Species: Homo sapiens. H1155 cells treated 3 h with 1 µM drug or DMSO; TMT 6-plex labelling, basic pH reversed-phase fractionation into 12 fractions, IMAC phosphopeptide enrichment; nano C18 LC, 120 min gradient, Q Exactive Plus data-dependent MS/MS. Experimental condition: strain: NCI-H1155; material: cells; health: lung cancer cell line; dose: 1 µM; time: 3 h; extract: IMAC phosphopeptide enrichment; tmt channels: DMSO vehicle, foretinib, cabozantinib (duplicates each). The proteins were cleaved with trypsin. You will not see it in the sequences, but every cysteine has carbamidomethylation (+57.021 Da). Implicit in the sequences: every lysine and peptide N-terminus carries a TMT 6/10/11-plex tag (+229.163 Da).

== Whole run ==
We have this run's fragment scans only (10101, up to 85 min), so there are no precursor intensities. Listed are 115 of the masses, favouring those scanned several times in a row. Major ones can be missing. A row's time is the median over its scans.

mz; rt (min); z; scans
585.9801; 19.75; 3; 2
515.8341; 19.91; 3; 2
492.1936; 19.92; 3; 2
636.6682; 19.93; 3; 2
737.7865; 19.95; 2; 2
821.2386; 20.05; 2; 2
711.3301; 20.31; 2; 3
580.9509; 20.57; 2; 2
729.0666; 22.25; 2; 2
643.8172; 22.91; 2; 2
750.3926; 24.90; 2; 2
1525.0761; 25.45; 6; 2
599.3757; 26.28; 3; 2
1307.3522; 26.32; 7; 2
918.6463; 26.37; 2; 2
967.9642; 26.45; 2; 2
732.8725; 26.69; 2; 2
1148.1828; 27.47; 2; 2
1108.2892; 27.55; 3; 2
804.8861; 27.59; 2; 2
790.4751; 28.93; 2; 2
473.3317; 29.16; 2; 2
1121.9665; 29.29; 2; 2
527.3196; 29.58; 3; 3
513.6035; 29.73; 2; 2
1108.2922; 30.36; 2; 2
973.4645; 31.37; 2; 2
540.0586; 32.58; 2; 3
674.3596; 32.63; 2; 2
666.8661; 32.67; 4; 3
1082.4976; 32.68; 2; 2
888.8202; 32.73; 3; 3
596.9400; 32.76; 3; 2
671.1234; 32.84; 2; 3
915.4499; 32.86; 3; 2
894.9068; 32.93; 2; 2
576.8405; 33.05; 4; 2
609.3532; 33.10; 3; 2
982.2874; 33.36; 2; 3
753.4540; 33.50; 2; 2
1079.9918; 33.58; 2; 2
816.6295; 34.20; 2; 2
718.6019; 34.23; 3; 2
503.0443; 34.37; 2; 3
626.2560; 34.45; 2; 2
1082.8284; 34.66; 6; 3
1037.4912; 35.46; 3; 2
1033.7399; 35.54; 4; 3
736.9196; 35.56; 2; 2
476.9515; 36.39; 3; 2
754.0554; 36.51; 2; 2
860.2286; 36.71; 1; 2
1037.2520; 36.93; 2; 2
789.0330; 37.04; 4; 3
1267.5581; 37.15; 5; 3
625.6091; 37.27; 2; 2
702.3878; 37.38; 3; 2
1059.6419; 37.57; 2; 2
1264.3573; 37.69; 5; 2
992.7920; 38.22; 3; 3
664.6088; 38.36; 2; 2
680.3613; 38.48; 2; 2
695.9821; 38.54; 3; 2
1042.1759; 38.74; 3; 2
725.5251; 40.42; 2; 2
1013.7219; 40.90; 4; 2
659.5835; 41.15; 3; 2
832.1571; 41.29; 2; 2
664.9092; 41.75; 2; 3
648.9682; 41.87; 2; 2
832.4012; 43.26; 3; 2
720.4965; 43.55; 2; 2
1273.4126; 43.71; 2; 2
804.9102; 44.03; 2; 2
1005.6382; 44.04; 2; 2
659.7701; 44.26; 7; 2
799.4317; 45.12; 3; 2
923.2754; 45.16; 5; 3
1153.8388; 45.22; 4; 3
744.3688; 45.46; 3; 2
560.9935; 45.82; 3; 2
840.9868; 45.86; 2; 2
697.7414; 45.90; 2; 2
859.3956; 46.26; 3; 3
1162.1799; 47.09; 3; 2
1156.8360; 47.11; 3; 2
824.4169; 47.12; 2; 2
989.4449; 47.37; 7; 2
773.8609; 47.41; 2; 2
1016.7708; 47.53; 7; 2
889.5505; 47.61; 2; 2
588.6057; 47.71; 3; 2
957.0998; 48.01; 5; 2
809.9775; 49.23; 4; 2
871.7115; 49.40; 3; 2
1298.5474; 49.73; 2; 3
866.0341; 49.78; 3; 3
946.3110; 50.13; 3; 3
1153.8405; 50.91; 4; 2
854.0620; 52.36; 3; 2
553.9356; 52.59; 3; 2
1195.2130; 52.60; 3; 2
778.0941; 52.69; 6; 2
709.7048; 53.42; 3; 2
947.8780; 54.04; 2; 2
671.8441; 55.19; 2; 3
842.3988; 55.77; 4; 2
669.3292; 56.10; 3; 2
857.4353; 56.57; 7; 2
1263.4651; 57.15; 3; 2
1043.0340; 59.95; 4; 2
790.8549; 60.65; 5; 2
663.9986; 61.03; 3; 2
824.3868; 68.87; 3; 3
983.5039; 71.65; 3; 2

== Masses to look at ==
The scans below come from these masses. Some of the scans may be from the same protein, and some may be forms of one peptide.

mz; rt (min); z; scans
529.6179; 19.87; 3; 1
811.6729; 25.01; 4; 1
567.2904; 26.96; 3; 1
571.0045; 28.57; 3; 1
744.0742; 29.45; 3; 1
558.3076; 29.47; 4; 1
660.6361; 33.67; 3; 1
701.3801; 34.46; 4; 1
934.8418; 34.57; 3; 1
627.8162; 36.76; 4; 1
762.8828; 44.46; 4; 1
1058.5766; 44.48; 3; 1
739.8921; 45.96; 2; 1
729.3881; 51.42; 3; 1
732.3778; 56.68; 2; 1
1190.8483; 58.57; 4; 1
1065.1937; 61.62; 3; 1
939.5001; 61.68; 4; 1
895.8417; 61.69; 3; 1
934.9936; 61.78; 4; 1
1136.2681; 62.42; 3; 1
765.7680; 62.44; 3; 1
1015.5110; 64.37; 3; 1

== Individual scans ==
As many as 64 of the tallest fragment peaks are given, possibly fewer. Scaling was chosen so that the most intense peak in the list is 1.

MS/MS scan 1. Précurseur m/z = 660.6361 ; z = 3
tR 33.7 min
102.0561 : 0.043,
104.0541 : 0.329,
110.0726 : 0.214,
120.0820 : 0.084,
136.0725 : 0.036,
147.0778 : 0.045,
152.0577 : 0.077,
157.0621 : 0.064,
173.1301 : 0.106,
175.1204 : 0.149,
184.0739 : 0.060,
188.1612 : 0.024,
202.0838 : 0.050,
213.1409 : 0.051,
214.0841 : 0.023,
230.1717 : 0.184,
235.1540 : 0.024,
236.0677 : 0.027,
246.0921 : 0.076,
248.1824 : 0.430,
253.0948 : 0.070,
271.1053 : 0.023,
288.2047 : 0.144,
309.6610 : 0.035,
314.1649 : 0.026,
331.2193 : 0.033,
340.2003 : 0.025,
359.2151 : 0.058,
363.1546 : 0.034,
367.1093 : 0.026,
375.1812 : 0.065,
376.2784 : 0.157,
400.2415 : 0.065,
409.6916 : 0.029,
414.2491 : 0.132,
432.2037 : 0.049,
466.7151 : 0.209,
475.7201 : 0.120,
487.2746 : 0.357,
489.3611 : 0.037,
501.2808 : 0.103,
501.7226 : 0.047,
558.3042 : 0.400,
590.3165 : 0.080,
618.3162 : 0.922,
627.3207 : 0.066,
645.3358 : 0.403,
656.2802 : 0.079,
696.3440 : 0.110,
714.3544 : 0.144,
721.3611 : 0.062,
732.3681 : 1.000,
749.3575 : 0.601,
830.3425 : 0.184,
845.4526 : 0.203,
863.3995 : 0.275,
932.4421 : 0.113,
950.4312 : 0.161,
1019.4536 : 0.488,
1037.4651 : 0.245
Candidate peptides:
  EQMMNSSISSGSGS[Phospho]LR: 95%
Source protein: Disks large homolog 1 (DLG1, Q12959)
Ions assigned: {"102.0561": "immonium E", "104.0541": "immonium M", "175.1204": "y1", "184.0739": "internal-NS-H2O", "202.0838": "internal-NS", "230.1717": "cleaved tag", "246.0921": "internal-MN", "288.2047": "y2", "331.2193": "a1", "359.2151": "b1", "363.1546": "y7-H2O++", "414.2491": "y4-H3PO4", "487.2746": "b2", "501.2808": "y5-H3PO4", "558.3042": "y6-H3PO4", "590.3165": "a3", "618.3162": "b3", "645.3358": "y7-H3PO4", "656.2802": "y6", "721.3611": "a4", "732.3681": "y8-H3PO4", "749.3575": "b4", "830.3425": "y8", "845.4526": "y9-H3PO4", "863.3995": "b5", "950.4312": "b6", "1019.4536": "b7-H2O", "1037.4651": "b7"}

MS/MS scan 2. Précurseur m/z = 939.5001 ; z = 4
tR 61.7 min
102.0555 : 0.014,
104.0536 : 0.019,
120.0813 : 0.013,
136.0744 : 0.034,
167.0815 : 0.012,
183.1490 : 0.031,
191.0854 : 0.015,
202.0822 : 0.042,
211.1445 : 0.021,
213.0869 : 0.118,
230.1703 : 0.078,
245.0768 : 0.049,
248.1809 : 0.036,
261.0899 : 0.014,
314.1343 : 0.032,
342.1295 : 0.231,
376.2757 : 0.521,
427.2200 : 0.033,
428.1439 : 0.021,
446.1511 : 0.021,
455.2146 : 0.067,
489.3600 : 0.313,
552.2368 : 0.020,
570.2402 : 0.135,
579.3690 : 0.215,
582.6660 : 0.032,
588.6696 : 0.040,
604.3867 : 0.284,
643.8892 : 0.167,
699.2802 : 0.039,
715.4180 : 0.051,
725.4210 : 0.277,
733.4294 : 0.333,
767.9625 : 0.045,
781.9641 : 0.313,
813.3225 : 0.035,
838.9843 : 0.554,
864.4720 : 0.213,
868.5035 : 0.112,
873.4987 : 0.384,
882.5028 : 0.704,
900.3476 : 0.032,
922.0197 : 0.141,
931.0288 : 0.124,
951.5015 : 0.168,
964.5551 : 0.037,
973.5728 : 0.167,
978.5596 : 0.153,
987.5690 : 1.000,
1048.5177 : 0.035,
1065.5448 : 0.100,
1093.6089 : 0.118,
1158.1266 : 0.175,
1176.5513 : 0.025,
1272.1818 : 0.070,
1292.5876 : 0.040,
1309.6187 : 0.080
Candidate peptides:
  TLQKLDEYLNSPLP[Oxidation]DEIDENSMEDIK selected as M+2: 70%
  TLQKLDEYLNSPLPDEIDENSM[Oxidation]EDIK selected as M+2: 25%
The peaks do not settle the modification site.
Source protein: Chloride intracellular channel protein 4 (CLIC4, Q9Y696)
Ions assigned (top candidate): {"102.0555": "immonium E", "104.0536": "immonium M", "136.0744": "immonium Y", "183.1490": "internal-PL-CO", "202.0822": "internal-NS", "211.1445": "internal-PL", "230.1703": "cleaved tag", "245.0768": "internal-DE", "261.0899": "internal-ME", "376.2757": "y1", "446.1511": "internal-DENS", "489.3600": "y2", "579.3690": "b6++", "604.3867": "y3", "643.8892": "b7++", "715.4180": "y4-H2O", "725.4210": "b8++", "733.4294": "y4", "781.9641": "b9++", "838.9843": "b10++", "864.4720": "y5", "873.4987": "b11-H2O++", "882.5028": "b11++", "922.0197": "b12-H2O++", "931.0288": "b12++", "951.5015": "y6", "978.5596": "b13-H2O++", "987.5690": "b13++", "1048.5177": "y7-NH3", "1065.5448": "y7", "1292.5876": "y9-NH3", "1309.6187": "y9"}

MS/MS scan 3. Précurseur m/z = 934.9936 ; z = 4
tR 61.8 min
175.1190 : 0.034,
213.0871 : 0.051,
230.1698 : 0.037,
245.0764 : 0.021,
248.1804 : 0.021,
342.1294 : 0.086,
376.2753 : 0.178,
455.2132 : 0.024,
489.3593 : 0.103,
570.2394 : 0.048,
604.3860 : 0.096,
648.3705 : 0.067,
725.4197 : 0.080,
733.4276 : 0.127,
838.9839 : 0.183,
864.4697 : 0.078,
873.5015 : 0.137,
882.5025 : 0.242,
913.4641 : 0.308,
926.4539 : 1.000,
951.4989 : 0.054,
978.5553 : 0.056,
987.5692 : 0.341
Candidate peptides:
  TLQKLDEYLNSPLPDEIDENSMEDIK: 90%
Source protein: Chloride intracellular channel protein 4 (CLIC4, Q9Y696)
Ions assigned: {"213.0871": "internal-PD", "230.1698": "cleaved tag", "245.0764": "internal-DE", "342.1294": "internal-PDE", "376.2753": "y1", "455.2132": "internal-LPDE", "489.3593": "y2", "570.2394": "internal-PDEID", "604.3860": "y3", "725.4197": "b8++", "733.4276": "y4", "838.9839": "b10++", "864.4697": "y5", "873.5015": "b11-H2O++", "882.5025": "b11++", "951.4989": "y6", "978.5553": "b13-H2O++", "987.5692": "b13++"}

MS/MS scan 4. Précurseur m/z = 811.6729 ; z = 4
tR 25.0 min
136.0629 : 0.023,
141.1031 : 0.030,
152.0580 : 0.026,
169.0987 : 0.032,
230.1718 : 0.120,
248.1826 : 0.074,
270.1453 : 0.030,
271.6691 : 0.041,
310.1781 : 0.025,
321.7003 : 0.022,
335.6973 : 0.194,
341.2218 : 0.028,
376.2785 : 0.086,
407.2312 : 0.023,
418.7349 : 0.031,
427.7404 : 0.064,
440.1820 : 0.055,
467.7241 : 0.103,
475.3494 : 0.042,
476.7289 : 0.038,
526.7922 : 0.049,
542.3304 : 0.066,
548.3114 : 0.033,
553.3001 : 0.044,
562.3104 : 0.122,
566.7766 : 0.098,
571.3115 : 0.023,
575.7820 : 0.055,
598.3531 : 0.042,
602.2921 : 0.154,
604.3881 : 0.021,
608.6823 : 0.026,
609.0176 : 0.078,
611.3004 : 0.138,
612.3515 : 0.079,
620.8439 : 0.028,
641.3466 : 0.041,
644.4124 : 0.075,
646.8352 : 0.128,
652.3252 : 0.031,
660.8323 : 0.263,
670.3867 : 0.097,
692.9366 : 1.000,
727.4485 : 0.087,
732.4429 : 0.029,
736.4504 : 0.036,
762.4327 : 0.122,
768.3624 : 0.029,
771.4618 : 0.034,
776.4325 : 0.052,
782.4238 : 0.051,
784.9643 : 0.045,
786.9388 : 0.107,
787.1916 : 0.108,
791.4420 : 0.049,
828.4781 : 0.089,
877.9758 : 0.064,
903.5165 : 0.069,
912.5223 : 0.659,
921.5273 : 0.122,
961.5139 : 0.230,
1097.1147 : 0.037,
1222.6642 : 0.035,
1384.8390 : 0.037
Candidate peptides:
  RSS[Phospho]QPSPTAVPASDS[Phospho]PPTKQEVK selected as M+2: 55%
  RS[Phospho]SQPSPTAVPASDS[Phospho]PPTKQEVK selected as M+2: 45%
The peaks do not settle the modification site.
Source protein: MAP7 domain-containing protein 1 (MAP7D1, Q3KQU3)
Ions assigned (top candidate): {"141.1031": "internal-PA-CO", "169.0987": "internal-PA", "230.1718": "cleaved tag", "270.1453": "internal-PTA", "271.6691": "b3-H3PO4++", "335.6973": "b4-H3PO4++", "376.2785": "y1", "427.7404": "b6-H3PO4++", "467.7241": "b6-H2O++", "475.3494": "y2", "476.7289": "b6++", "526.7922": "b8-H3PO4++", "542.3304": "b3-H3PO4", "553.3001": "internal-PSPTAV", "562.3104": "b9-H3PO4++", "566.7766": "b8-H2O++", "575.7820": "b8++", "602.2921": "b9-H2O++", "604.3881": "y3", "611.3004": "b9++", "641.3466": "y13+++", "644.4124": "y7++", "652.3252": "b10-NH3++", "660.8323": "b10++", "670.3867": "b4-H3PO4", "692.9366": "y8++", "727.4485": "y9-H3PO4++", "732.4429": "y4", "768.3624": "b4", "776.4325": "y9++", "784.9643": "y10-H3PO4++", "828.4781": "y11-H3PO4++", "912.5223": "y13-H3PO4++", "961.5139": "y13++", "1222.6642": "b10-H3PO4", "1384.8390": "y8"}

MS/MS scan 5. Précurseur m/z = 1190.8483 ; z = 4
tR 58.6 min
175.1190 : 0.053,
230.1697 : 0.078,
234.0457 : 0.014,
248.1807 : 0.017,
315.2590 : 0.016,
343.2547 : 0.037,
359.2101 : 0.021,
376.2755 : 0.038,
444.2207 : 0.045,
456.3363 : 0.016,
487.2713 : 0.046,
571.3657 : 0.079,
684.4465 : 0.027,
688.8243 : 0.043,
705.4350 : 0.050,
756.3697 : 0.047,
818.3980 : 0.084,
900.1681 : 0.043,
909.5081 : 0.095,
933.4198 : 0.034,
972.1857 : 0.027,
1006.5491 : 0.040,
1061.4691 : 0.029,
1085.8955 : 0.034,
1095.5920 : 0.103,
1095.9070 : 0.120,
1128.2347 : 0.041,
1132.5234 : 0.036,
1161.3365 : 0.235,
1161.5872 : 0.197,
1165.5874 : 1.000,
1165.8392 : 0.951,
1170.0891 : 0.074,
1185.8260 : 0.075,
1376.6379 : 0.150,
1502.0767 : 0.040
Candidate peptides:
  ILDILGETCKSEPVKEESS[Phospho]ELEQPFAQDTSSVGPDR selected as M+2: 35%
  ILDILGETCKSEPVKEES[Phospho]SELEQPFAQDTSSVGPDR selected as M+2: 35%
  ILDILGETCKS[Phospho]EPVKEESSELEQPFAQDTSSVGPDR selected as M+2: 5%
The peaks do not settle the modification site.
Source protein: Scaffold attachment factor B1 (SAFB, Q15424) (or a close relative)
Ions assigned (top candidate): {"175.1190": "y1", "230.1697": "cleaved tag", "315.2590": "a1", "343.2547": "b1", "444.2207": "y4", "456.3363": "b2", "571.3657": "b3", "684.4465": "b4", "688.8243": "y13++", "818.3980": "y8", "909.5081": "b12++", "933.4198": "y9", "1061.4691": "y10", "1128.2347": "b23+++", "1132.5234": "y11", "1165.8392": "prec-H3PO4++++", "1185.8260": "prec-H2O++++", "1376.6379": "y13"}

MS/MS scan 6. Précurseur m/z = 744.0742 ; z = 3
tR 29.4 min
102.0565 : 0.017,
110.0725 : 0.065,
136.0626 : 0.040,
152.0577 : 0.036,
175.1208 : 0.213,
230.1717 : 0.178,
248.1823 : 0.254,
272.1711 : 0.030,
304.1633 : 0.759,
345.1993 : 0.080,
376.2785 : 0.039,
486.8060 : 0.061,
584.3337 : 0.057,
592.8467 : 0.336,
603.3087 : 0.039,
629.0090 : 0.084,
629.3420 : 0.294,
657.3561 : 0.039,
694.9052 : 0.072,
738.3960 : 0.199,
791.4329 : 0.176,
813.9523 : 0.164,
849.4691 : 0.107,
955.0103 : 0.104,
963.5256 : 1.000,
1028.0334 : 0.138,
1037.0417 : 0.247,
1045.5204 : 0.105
Candidate peptides:
  DKRNPDELAEALDER selected as M+1: 99%
Source protein: PDZ domain-containing protein GIPC1 (GIPC1, O14908)
Ions assigned: {"102.0565": "immonium E", "175.1208": "y1", "230.1717": "cleaved tag", "304.1633": "y2", "345.1993": "b1", "486.8060": "b4++", "584.3337": "b6-NH3++", "592.8467": "b6++", "603.3087": "y5", "629.0090": "y14+++", "629.3420": "y14+++ isotope", "813.9523": "b10++", "849.4691": "b11++", "955.0103": "b13-NH3++", "963.5256": "b13++", "1045.5204": "y9"}

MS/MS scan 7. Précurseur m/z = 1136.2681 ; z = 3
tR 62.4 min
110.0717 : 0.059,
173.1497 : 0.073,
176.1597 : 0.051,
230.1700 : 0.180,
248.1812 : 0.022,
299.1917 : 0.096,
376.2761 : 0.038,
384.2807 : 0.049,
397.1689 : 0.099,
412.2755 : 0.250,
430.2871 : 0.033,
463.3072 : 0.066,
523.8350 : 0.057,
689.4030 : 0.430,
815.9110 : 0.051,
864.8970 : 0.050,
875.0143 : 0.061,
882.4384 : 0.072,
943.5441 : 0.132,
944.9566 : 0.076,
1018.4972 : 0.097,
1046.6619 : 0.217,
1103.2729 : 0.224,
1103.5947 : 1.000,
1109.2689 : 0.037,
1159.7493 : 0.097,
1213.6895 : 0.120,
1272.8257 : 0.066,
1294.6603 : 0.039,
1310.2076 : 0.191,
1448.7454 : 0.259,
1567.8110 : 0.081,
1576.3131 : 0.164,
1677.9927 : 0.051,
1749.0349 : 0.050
Candidate peptides:
  S[Phospho]LPEEDVAEIQHAEEFLIKPESK selected as M+1: 99%
Source protein: H/ACA ribonucleoprotein complex subunit DKC1 (DKC1, O60832)
Ions assigned: {"110.0717": "immonium H", "230.1700": "cleaved tag", "376.2761": "y1", "397.1689": "b1", "412.2755": "b2-H3PO4", "463.3072": "y2", "523.8350": "y5++", "689.4030": "y4", "815.9110": "b13-H3PO4++", "875.0143": "y11++", "882.4384": "b6-H3PO4", "943.5441": "y12++", "944.9566": "b15-H3PO4++", "1018.4972": "b16-H3PO4++", "1046.6619": "y5", "1103.2729": "prec-H3PO4+++", "1159.7493": "y6", "1213.6895": "y17++", "1272.8257": "y7", "1310.2076": "b19-H3PO4++", "1677.9927": "y10", "1749.0349": "y11"}

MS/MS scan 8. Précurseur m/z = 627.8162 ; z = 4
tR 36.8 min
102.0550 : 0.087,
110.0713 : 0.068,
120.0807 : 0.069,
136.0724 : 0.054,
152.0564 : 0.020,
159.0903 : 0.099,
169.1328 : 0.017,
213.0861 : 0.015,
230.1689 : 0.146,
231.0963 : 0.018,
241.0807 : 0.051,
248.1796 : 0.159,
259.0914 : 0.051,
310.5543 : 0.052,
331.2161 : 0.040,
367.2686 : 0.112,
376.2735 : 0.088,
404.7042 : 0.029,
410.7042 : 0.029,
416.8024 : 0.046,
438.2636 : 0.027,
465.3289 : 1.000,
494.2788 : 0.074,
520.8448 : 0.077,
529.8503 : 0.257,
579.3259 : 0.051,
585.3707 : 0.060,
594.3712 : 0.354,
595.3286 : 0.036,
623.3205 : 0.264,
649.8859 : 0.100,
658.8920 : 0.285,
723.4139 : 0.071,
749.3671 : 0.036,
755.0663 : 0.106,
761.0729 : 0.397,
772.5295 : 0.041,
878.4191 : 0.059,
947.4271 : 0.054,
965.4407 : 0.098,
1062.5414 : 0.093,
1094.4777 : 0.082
Candidate peptides:
  TYEWS[Phospho]SEEEEPVKK: 75%
  TYEWSS[Phospho]EEEEPVKK: 20%
The peaks do not settle the modification site.
Source protein: Atlastin-1 (ATL1, Q8WXF7)
Ions assigned (top candidate): {"102.0550": "immonium E", "159.0903": "immonium W", "230.1689": "cleaved tag", "231.0963": "internal-EE-CO", "241.0807": "internal-EE-H2O", "259.0914": "internal-EE", "310.5543": "y4+++", "331.2161": "b1", "367.2686": "y2++", "376.2735": "y1", "416.8024": "y3++", "465.3289": "y4++", "494.2788": "b2", "520.8448": "y5-H2O++", "529.8503": "y5++", "585.3707": "y6-H2O++", "594.3712": "y6++", "595.3286": "a3", "623.3205": "b3", "649.8859": "y7-H2O++", "658.8920": "y7++", "723.4139": "y8++", "878.4191": "b5-H3PO4"}

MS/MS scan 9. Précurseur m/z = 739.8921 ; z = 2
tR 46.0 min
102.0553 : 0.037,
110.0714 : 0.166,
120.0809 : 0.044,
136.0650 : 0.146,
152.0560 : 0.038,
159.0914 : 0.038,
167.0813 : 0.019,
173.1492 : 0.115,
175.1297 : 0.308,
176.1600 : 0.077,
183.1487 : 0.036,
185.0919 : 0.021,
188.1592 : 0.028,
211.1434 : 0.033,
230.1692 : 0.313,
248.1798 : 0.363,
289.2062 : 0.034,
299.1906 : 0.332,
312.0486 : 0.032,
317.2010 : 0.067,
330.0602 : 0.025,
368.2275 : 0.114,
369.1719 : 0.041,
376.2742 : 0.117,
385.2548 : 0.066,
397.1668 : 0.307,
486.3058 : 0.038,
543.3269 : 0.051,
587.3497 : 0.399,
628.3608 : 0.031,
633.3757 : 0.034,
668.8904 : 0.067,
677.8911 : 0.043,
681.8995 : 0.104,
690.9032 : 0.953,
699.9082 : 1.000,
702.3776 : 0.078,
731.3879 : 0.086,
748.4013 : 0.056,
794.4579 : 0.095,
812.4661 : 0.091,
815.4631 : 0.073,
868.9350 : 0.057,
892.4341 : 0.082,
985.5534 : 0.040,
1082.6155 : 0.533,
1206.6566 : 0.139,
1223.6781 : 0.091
Candidate peptides:
  S[Phospho]PGLLDTTPIR: 99%
Source protein: Structure-specific endonuclease subunit SLX4 (SLX4, Q8IY92)
Ions assigned: {"183.1487": "internal-PI-CO", "211.1434": "internal-PI", "230.1692": "cleaved tag", "368.2275": "y3-NH3", "369.1719": "a1", "385.2548": "y3", "397.1668": "b1", "486.3058": "y4", "587.3497": "y5", "690.9032": "prec-H3PO4++", "702.3776": "y6", "731.3879": "prec-NH3++", "794.4579": "b6-H3PO4", "815.4631": "y7", "892.4341": "b6", "985.5534": "y9", "1082.6155": "y10"}

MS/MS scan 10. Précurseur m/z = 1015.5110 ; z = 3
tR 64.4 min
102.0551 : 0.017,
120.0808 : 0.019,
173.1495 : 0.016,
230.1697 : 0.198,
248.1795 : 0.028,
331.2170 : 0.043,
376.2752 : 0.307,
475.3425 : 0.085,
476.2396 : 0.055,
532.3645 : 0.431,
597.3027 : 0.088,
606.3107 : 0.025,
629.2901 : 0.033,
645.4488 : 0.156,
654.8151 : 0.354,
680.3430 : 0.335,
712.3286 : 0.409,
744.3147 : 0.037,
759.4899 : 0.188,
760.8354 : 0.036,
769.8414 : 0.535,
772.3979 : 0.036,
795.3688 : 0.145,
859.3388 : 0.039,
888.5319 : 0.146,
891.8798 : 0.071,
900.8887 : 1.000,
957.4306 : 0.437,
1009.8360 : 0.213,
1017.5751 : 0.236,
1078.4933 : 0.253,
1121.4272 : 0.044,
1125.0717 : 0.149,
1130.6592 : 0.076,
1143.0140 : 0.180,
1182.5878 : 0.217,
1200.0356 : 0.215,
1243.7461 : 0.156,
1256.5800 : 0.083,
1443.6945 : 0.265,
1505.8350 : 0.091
Candidate peptides:
  TSFDDRLEDDDFDLIEENLGVK selected as M+1: 99%
Source protein: Transcription elongation factor SPT6 (SUPT6H, Q7KZ85)
Ions assigned: {"102.0551": "immonium E", "120.0808": "immonium F", "230.1697": "cleaved tag", "331.2170": "b1", "376.2752": "y1", "475.3425": "y2", "476.2396": "b6++", "532.3645": "y3", "597.3027": "b8++", "645.4488": "y4", "654.8151": "b9++", "680.3430": "b4", "712.3286": "b10++", "759.4899": "y5", "760.8354": "b11-H2O++", "769.8414": "b11++", "795.3688": "b5", "888.5319": "y6", "891.8798": "b13-H2O++", "900.8887": "b13++", "957.4306": "b14++", "1017.5751": "y7", "1078.4933": "b16++", "1125.0717": "y17++", "1130.6592": "y8", "1143.0140": "b17++", "1182.5878": "y18++", "1200.0356": "b18++", "1243.7461": "y9", "1256.5800": "b19++", "1505.8350": "y11"}

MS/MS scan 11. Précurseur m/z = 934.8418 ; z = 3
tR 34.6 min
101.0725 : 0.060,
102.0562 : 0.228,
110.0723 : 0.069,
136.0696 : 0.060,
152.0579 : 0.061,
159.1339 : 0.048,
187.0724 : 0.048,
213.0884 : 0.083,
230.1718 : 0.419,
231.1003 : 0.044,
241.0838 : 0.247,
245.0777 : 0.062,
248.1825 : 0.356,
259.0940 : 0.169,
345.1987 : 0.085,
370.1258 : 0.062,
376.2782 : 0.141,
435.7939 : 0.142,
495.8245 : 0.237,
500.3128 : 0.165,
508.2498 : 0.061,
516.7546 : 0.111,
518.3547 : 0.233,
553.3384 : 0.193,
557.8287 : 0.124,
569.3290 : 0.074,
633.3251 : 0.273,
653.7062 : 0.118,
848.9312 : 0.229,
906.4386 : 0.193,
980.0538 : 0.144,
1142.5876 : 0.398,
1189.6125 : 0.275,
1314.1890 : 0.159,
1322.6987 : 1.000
Candidate peptides:
  DCFVTGKWEDDKDAAK selected as M+1: 80%
Source protein: Ribosome biogenesis protein BMS1 homolog (BMS1, Q14692), if the peptide is right
Ions assigned: {"102.0562": "immonium E", "230.1718": "cleaved tag", "345.1987": "b1", "376.2782": "y1", "495.8245": "y5++", "518.3547": "y3", "553.3384": "y6++", "848.9312": "b10++", "906.4386": "b11++", "1142.5876": "b13++"}

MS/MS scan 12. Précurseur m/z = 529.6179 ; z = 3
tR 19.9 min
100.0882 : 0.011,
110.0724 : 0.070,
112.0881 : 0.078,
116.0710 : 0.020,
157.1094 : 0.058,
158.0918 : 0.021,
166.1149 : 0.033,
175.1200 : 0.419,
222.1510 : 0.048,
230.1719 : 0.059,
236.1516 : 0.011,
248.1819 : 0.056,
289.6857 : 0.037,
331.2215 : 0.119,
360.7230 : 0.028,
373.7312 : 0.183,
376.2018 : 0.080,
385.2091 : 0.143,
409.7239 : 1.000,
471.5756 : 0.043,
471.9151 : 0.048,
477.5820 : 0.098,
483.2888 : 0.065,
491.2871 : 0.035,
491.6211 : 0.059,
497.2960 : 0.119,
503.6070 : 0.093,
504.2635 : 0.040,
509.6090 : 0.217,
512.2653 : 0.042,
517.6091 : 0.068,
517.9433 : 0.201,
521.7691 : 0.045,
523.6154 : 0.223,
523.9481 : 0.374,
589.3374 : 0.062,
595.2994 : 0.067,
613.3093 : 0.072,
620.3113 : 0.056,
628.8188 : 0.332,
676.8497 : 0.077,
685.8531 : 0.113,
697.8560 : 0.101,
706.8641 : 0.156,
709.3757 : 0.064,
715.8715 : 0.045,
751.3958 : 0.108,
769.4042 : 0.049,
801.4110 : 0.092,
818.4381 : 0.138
Candidate peptides:
  GRYPDHSVDRR: 95%
Source protein: Scaffold attachment factor B1 (SAFB, Q15424)
Ions assigned: {"110.0724": "immonium H", "112.0881": "immonium R-NH3", "157.1094": "y1-H2O", "158.0918": "y1-NH3", "166.1149": "y2++", "175.1200": "y1", "222.1510": "b2++", "230.1719": "cleaved tag", "331.2215": "y2", "376.2018": "y6-H2O++", "385.2091": "y6++", "409.7239": "b5++", "521.7691": "b7++", "523.6154": "prec-H2O+++", "523.9481": "prec-NH3+++", "589.3374": "b3-NH3", "620.3113": "b9-NH3++", "628.8188": "b9++", "697.8560": "b10-H2O++", "706.8641": "b10++", "751.3958": "y6-H2O", "769.4042": "y6", "801.4110": "b5-NH3", "818.4381": "b5"}

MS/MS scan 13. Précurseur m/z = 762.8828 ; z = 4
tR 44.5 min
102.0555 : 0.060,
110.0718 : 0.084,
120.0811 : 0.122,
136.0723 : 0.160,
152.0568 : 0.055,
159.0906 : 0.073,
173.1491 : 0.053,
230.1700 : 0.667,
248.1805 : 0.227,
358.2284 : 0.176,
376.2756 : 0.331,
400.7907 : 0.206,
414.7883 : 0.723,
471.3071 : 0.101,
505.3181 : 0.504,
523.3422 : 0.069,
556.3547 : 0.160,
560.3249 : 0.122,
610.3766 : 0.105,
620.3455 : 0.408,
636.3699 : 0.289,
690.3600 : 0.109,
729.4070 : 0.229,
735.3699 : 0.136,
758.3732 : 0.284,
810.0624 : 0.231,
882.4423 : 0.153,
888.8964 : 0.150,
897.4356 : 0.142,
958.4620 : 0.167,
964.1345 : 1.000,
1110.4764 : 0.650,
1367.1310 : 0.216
Candidate peptides:
  QLKPWCWYCNRDFDDEK selected as M+1: 98%
Source protein: BUB3-interacting and GLEBS motif-containing protein ZNF207 (ZNF207, O43670)
Ions assigned: {"102.0555": "immonium E", "120.0811": "immonium F", "159.0906": "immonium W", "230.1700": "cleaved tag", "358.2284": "b1", "376.2756": "y1", "414.7883": "b3++", "505.3181": "y2", "556.3547": "b5++", "620.3455": "y3", "636.3699": "b6++", "729.4070": "b7++", "735.3699": "y4", "758.3732": "prec-NH3++++", "810.0624": "b14+++", "882.4423": "y5", "888.8964": "y11++", "897.4356": "y16+++", "1110.4764": "y14++"}

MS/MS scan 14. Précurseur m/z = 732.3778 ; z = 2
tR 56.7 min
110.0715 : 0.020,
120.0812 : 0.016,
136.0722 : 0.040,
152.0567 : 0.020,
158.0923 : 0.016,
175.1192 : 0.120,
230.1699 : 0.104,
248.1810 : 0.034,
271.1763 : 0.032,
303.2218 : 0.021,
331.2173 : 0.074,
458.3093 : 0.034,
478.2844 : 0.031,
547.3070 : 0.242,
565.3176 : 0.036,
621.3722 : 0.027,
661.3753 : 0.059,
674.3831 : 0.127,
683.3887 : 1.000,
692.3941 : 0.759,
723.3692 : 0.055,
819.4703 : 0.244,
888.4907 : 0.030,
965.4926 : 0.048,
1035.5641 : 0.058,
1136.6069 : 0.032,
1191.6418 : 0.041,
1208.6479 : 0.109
Candidate peptides:
  TFS[Phospho]PTYGLLR: 98%
Source protein: Synemin (SYNM, O15061)
Ions assigned: {"120.0812": "immonium F", "158.0923": "y1-NH3", "175.1192": "y1", "230.1699": "cleaved tag", "271.1763": "y2-NH3", "303.2218": "a1", "331.2173": "b1", "458.3093": "y4", "478.2844": "b2", "547.3070": "b3-H3PO4", "621.3722": "y5", "683.3887": "prec-H3PO4++", "723.3692": "prec-H2O++", "819.4703": "y7", "888.4907": "y8-H3PO4", "965.4926": "b7-H3PO4", "1035.5641": "y9-H3PO4"}

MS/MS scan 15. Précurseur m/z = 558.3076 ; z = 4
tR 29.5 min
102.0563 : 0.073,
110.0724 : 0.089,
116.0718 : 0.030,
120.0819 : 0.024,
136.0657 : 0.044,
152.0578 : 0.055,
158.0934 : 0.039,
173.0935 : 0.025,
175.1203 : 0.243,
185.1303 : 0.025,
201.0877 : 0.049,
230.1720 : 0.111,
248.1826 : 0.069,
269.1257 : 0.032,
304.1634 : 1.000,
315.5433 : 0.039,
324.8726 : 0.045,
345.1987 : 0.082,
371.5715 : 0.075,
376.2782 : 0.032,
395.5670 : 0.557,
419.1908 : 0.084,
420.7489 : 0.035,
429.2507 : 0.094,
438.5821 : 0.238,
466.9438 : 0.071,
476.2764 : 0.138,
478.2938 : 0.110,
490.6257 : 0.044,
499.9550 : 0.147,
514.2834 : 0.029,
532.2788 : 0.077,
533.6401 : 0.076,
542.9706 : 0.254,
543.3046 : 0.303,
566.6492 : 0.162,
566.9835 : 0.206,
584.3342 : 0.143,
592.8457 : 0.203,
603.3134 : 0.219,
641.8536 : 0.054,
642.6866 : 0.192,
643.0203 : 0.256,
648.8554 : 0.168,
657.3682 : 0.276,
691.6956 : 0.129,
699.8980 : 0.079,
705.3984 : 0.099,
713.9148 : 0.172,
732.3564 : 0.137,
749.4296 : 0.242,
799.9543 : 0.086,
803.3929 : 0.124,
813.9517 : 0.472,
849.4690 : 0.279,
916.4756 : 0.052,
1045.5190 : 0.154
Candidate peptides:
  DKRNPDELAEALDER selected as M+1: 99%
Source protein: PDZ domain-containing protein GIPC1 (GIPC1, O14908)
Ions assigned: {"102.0563": "immonium E", "158.0934": "y1-NH3", "173.0935": "internal-AE-CO", "175.1203": "y1", "185.1303": "internal-LA", "201.0877": "internal-AE", "230.1720": "cleaved tag", "304.1634": "y2", "324.8726": "b4+++", "345.1987": "b1", "395.5670": "b6+++", "419.1908": "y3", "438.5821": "b7+++", "476.2764": "b8+++", "478.2938": "b4-NH3++", "499.9550": "b9+++", "532.2788": "y4", "542.9706": "b10+++", "543.3046": "b10+++ isotope", "566.6492": "b11+++", "566.9835": "b11+++ isotope", "584.3342": "b6-NH3++", "592.8457": "b6++", "603.3134": "y5", "642.6866": "b13+++", "643.0203": "b13+++ isotope", "648.8554": "b7-NH3++", "657.3682": "b7++", "705.3984": "b8-NH3++", "713.9148": "b8++", "732.3564": "y6", "749.4296": "b9++", "803.3929": "y7", "813.9517": "b10++", "849.4690": "b11++", "916.4756": "y8", "1045.5190": "y9"}

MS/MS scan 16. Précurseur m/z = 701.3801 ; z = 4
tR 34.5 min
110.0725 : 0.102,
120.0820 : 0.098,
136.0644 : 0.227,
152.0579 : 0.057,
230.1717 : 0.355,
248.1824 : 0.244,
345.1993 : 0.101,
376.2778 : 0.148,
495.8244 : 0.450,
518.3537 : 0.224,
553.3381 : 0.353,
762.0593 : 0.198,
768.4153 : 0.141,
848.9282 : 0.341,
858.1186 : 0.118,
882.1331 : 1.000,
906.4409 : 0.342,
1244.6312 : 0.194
Candidate peptides:
  DCFVTGKWEDDKDAAK selected as M+1: 90%
Source protein: Ribosome biogenesis protein BMS1 homolog (BMS1, Q14692)
Ions assigned: {"120.0820": "immonium F", "230.1717": "cleaved tag", "345.1993": "b1", "376.2778": "y1", "495.8244": "y5++", "518.3537": "y3", "553.3381": "y6++", "762.0593": "b13+++", "768.4153": "y9++", "848.9282": "b10++", "906.4409": "b11++"}

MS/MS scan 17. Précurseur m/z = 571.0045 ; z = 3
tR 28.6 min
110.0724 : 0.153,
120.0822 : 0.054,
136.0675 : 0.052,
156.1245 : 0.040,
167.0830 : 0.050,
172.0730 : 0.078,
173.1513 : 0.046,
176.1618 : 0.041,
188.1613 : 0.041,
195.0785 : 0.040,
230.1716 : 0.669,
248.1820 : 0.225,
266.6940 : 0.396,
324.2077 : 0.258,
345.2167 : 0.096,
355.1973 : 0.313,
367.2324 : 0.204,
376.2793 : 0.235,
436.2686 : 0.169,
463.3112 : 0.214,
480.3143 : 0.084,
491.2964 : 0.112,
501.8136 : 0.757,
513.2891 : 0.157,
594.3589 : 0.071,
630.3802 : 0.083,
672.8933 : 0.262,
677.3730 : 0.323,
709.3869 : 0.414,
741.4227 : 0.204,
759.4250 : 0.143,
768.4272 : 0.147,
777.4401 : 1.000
Candidate peptides:
  HLNDLLEDRK: 99%
Source protein: Chromosome-associated kinesin KIF4A (KIF4A, O95239) (or a close relative)
Ions assigned: {"110.0724": "immonium H", "230.1716": "cleaved tag", "266.6940": "y2++", "324.2077": "y3++", "355.1973": "b4++", "367.2324": "b1", "376.2793": "y1", "436.2686": "y5-H2O++", "480.3143": "b2", "501.8136": "y6++", "594.3589": "b3", "630.3802": "y3-NH3", "672.8933": "y9++", "709.3869": "b4", "759.4250": "y4-NH3"}

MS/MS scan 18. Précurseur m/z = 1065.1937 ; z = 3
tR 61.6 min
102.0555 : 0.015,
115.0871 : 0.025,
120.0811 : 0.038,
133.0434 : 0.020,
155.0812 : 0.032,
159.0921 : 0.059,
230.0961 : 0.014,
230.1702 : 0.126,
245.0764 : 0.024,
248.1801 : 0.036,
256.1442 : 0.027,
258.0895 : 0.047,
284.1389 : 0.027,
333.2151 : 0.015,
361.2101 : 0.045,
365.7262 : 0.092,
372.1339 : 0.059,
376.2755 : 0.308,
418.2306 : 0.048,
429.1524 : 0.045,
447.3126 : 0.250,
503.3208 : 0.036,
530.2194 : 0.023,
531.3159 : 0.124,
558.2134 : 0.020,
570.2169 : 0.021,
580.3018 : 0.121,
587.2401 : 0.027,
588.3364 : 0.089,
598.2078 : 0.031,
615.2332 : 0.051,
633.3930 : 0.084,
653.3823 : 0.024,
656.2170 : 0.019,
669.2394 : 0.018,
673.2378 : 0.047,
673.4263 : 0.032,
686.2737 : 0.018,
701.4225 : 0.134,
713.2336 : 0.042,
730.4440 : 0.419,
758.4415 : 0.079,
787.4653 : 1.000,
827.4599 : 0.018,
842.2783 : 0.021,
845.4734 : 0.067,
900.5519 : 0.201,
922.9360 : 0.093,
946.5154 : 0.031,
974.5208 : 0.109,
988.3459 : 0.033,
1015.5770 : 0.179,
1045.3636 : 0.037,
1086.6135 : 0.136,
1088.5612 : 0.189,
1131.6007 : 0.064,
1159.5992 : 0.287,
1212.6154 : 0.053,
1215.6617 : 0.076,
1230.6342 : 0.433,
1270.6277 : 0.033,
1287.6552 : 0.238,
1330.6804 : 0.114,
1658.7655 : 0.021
Candidate peptides:
  MGIGLGSENAAGPCNW[Oxidation]DEADIGPWAK selected as M+3: 95%
  MGIGLGSENAAGP[Oxidation]CNWDEADIGPWAK selected as M+3: 5%
The peaks do not settle the modification site.
Source protein: Melanoma-associated antigen D2 (MAGED2, Q9UNF1)
Ions assigned (top candidate): {"102.0555": "immonium E", "133.0434": "immonium C(cam)", "155.0812": "internal-GP", "159.0921": "immonium W", "230.0961": "internal-PC-CO", "230.1702": "cleaved tag", "245.0764": "internal-DE", "256.1442": "internal-PW-CO", "258.0895": "internal-PC", "284.1389": "internal-PW", "333.2151": "a1", "361.2101": "b1", "365.7262": "y4++", "372.1339": "internal-PCN", "376.2755": "y1", "418.2306": "b2", "429.1524": "internal-GPCN", "447.3126": "y2", "503.3208": "a3", "531.3159": "b3", "588.3364": "b4", "633.3930": "y3", "673.4263": "a5", "701.4225": "b5", "730.4440": "y4", "758.4415": "b6", "787.4653": "y5", "827.4599": "b7-H2O", "845.4734": "b7", "900.5519": "y6", "974.5208": "b8", "1015.5770": "y7", "1086.6135": "y8", "1088.5612": "b9", "1131.6007": "a10", "1159.5992": "b10", "1212.6154": "b11-H2O", "1215.6617": "y9", "1230.6342": "b11", "1270.6277": "b12-NH3", "1287.6552": "b12", "1330.6804": "y10"}

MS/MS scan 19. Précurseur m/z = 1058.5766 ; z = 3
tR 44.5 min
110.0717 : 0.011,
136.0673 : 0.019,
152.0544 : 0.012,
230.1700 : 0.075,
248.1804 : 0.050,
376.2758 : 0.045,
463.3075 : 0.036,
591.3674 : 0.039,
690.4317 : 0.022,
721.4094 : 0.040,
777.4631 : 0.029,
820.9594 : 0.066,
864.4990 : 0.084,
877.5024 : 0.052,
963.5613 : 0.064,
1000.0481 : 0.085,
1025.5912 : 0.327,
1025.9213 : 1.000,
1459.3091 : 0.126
Candidate peptides:
  SRGVS[Phospho]QEKEAQISSAIVSSVQSK selected as M+1: 55%
  S[Phospho]RGVSQEKEAQISSAIVSSVQSK selected as M+1: 45%
The peaks do not settle the modification site.
Source protein: Splicing factor, suppressor of white-apricot homolog (SFSWAP, Q12872)
Ions assigned (top candidate): {"230.1700": "cleaved tag", "376.2758": "y1", "463.3075": "y2", "591.3674": "y3", "690.4317": "y4", "721.4094": "b9-H3PO4++", "777.4631": "y5", "820.9594": "b11-H3PO4++", "864.4990": "y6", "877.5024": "b12-H3PO4++", "963.5613": "y7", "1000.0481": "b15-H3PO4++", "1025.5912": "prec-H3PO4+++", "1025.9213": "prec-H3PO4+++ isotope"}

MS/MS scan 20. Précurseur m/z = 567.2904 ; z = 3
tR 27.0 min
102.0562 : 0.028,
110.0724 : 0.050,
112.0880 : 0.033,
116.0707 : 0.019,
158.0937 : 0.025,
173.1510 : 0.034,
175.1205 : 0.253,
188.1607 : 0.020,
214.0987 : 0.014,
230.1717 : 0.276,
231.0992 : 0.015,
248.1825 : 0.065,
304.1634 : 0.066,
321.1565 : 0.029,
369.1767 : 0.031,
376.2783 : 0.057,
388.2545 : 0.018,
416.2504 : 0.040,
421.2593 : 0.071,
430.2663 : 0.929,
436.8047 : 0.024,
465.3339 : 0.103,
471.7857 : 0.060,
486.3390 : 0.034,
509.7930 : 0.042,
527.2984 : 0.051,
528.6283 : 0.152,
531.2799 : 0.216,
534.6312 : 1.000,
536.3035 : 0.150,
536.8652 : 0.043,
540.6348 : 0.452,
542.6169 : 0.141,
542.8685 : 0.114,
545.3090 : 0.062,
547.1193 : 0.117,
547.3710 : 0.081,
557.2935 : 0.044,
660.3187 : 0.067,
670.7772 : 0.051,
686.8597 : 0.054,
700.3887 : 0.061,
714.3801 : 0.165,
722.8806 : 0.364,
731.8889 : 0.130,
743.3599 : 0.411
Candidate peptides:
  WDET[Phospho]PKTER: 98%
Source protein: Splicing factor 3B subunit 1 (SF3B1, O75533)
Ions assigned: {"102.0562": "immonium E", "112.0880": "immonium R-NH3", "158.0937": "y1-NH3", "175.1205": "y1", "230.1717": "cleaved tag", "231.0992": "internal-TE", "304.1634": "y2", "388.2545": "a1", "416.2504": "b1", "421.2593": "y5-H2O++", "430.2663": "y5++", "471.7857": "y6-H3PO4++", "531.2799": "b2", "534.6312": "prec-H3PO4+++", "536.3035": "y7-H3PO4++", "660.3187": "b3", "714.3801": "b8-H3PO4++", "743.3599": "b4-H3PO4"}

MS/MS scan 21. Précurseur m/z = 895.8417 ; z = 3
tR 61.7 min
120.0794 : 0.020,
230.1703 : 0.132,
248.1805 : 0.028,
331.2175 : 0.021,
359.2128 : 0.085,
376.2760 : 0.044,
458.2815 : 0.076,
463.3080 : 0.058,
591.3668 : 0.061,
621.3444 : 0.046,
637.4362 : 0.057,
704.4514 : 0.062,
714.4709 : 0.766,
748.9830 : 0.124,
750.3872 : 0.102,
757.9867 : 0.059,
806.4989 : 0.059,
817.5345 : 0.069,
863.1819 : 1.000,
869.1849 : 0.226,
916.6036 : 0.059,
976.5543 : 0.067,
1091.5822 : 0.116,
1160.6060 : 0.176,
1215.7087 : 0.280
Candidate peptides:
  EVYELLDS[Phospho]PGKVLLQSK: 99%
Source protein: Bifunctional phosphoribosylaminoimidazole carboxylase/phosphoribosylaminoimidazole succinocarboxamide synthetase (PAICS, P22234)
Ions assigned: {"230.1703": "cleaved tag", "331.2175": "a1", "359.2128": "b1", "376.2760": "y1", "458.2815": "b2", "463.3080": "y2", "591.3668": "y3", "621.3444": "b3", "637.4362": "y7++", "704.4514": "y4", "714.4709": "y9++", "748.9830": "y10-H3PO4++", "750.3872": "b4", "806.4989": "y11-H3PO4++", "817.5345": "y5", "863.1819": "prec-H3PO4+++", "916.6036": "y6", "976.5543": "b6", "1091.5822": "b7", "1160.6060": "b8-H3PO4"}

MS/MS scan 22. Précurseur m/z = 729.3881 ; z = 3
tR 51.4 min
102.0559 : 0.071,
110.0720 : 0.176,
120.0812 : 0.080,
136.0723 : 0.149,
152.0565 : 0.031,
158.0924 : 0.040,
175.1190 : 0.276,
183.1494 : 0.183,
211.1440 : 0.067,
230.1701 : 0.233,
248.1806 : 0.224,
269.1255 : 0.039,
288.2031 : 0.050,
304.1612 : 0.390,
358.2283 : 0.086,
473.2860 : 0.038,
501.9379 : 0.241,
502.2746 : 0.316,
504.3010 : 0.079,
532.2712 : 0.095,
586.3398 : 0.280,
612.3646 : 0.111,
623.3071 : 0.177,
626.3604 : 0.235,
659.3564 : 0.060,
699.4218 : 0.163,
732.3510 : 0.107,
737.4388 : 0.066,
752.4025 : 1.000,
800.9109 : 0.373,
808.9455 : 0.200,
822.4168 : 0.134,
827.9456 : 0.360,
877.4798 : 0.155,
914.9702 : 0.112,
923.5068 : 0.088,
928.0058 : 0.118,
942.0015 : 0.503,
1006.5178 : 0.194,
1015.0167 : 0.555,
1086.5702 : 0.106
Candidate peptides:
  QLDLLELERDAEVEER: 99%
Source protein: DNA-binding protein SMUBP-2 (IGHMBP2, P38935)
Ions assigned: {"102.0559": "immonium E", "158.0924": "y1-NH3", "175.1190": "y1", "230.1701": "cleaved tag", "304.1612": "y2", "358.2283": "b1", "532.2712": "y4", "586.3398": "b3", "623.3071": "y10++", "699.4218": "b4", "732.3510": "y6", "800.9109": "y13++", "827.9456": "b12++", "877.4798": "b13++", "914.9702": "y15++", "942.0015": "b14++", "1006.5178": "b15++"}

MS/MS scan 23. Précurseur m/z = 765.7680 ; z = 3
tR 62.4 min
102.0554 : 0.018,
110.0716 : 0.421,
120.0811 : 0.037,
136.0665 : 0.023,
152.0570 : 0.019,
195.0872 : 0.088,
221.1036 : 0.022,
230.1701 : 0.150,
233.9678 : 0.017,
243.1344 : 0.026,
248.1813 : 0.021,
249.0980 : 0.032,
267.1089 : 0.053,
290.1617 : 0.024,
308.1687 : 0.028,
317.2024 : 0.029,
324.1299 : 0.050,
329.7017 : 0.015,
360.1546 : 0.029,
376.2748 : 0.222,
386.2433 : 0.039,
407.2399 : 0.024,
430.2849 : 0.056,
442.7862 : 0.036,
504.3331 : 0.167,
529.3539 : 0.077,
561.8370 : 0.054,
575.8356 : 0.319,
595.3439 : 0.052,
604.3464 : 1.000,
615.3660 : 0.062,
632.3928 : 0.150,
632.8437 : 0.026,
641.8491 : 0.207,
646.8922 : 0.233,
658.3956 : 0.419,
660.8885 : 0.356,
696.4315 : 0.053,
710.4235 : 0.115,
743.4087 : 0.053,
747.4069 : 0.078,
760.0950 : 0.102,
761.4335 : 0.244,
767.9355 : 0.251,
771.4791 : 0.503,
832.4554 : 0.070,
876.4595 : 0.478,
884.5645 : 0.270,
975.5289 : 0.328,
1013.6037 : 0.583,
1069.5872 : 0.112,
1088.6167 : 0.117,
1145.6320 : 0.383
Candidate peptides:
  SLVEIIEHGLVDEQQK: 99%
Source protein: Splicing factor 3B subunit 1 (SF3B1, O75533)
Ions assigned: {"102.0554": "immonium E", "110.0716": "immonium H", "195.0872": "internal-HG", "230.1701": "cleaved tag", "243.1344": "internal-EI", "249.0980": "internal-EH-H2O", "267.1089": "internal-EH", "308.1687": "internal-HGL", "317.2024": "b1", "324.1299": "internal-EHG", "376.2748": "y1", "407.2399": "internal-HGLV", "430.2849": "b2", "504.3331": "y2", "529.3539": "b3", "575.8356": "b8++", "595.3439": "b9-H2O++", "604.3464": "b9++", "615.3660": "y3-NH3", "632.3928": "y3", "632.8437": "y9-H2O++", "641.8491": "y9++", "658.3956": "b4", "660.8885": "b10++", "710.4235": "b11++", "760.0950": "prec-NH3+++", "761.4335": "y4", "767.9355": "b12++", "771.4791": "b5", "832.4554": "b13++", "876.4595": "y5", "884.5645": "b6", "975.5289": "y6", "1013.6037": "b7", "1088.6167": "y7", "1145.6320": "y8"}

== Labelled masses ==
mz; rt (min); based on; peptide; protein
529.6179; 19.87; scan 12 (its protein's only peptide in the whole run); GRYPDHSVDRR; SAFB (rests on one peptide)
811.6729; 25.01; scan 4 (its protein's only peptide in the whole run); RSS[Phospho]QPSPTAVPASDS[Phospho]PPTKQEVK selected as M+2 (site uncertain); MAP7D1 (rests on one peptide)
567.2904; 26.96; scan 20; WDET[Phospho]PKTER; SF3B1
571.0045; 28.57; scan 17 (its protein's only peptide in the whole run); HLNDLLEDRK; KIF4A (or a close relative) (rests on one peptide)
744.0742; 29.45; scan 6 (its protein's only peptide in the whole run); DKRNPDELAEALDER selected as M+1; GIPC1 (rests on one peptide)
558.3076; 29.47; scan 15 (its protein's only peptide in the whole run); DKRNPDELAEALDER selected as M+1; GIPC1 (rests on one peptide)
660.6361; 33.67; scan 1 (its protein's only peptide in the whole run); EQMMNSSISSGSGS[Phospho]LR; DLG1 (rests on one peptide)
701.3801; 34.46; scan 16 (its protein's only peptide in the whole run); DCFVTGKWEDDKDAAK selected as M+1; BMS1 (rests on one peptide)
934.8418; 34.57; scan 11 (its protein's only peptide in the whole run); DCFVTGKWEDDKDAAK selected as M+1 (uncertain); BMS1, if the peptide is right (rests on one peptide)
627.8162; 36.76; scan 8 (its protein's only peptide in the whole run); TYEWS[Phospho]SEEEEPVKK (site uncertain); ATL1 (rests on one peptide)
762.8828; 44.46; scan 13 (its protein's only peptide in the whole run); QLKPWCWYCNRDFDDEK selected as M+1; ZNF207 (rests on one peptide)
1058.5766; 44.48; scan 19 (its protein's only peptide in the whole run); SRGVS[Phospho]QEKEAQISSAIVSSVQSK selected as M+1 (site uncertain); SFSWAP (rests on one peptide)
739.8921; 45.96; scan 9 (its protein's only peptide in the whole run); S[Phospho]PGLLDTTPIR; SLX4 (rests on one peptide)
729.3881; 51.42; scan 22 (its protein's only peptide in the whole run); QLDLLELERDAEVEER; IGHMBP2 (rests on one peptide)
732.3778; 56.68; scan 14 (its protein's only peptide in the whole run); TFS[Phospho]PTYGLLR; SYNM (rests on one peptide)
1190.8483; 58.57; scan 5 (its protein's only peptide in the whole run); ILDILGETCKSEPVKEESS[Phospho]ELEQPFAQDTSSVGPDR selected as M+2 (site uncertain); SAFB (or a close relative) (rests on one peptide)
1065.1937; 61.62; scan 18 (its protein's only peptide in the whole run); MGIGLGSENAAGPCNW[Oxidation]DEADIGPWAK selected as M+3 (site uncertain); MAGED2 (rests on one peptide)
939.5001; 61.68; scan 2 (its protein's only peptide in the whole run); TLQKLDEYLNSPLP[Oxidation]DEIDENSMEDIK selected as M+2 (site uncertain); CLIC4 (rests on one peptide)
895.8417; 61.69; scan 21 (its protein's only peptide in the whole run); EVYELLDS[Phospho]PGKVLLQSK; PAICS (rests on one peptide)
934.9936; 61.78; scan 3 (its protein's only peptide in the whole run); TLQKLDEYLNSPLPDEIDENSMEDIK; CLIC4 (rests on one peptide)
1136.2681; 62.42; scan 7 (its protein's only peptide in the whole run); S[Phospho]LPEEDVAEIQHAEEFLIKPESK selected as M+1; DKC1 (rests on one peptide)
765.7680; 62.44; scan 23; SLVEIIEHGLVDEQQK; SF3B1
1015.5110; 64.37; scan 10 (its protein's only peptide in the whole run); TSFDDRLEDDDFDLIEENLGVK selected as M+1; SUPT6H (rests on one peptide)

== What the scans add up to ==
- Scans 5 and 12: 2 peptides of Scaffold attachment factor B1 (SAFB, Q15424). These scans cover residues 217-252 and 755-765 of its 915 residues. 1 of the peptides could also come from a close relative.
- Scans 20 and 23: 2 peptides of Splicing factor 3B subunit 1 (SF3B1, O75533). These scans cover residues 293-301 and 685-700 of its 1304 residues.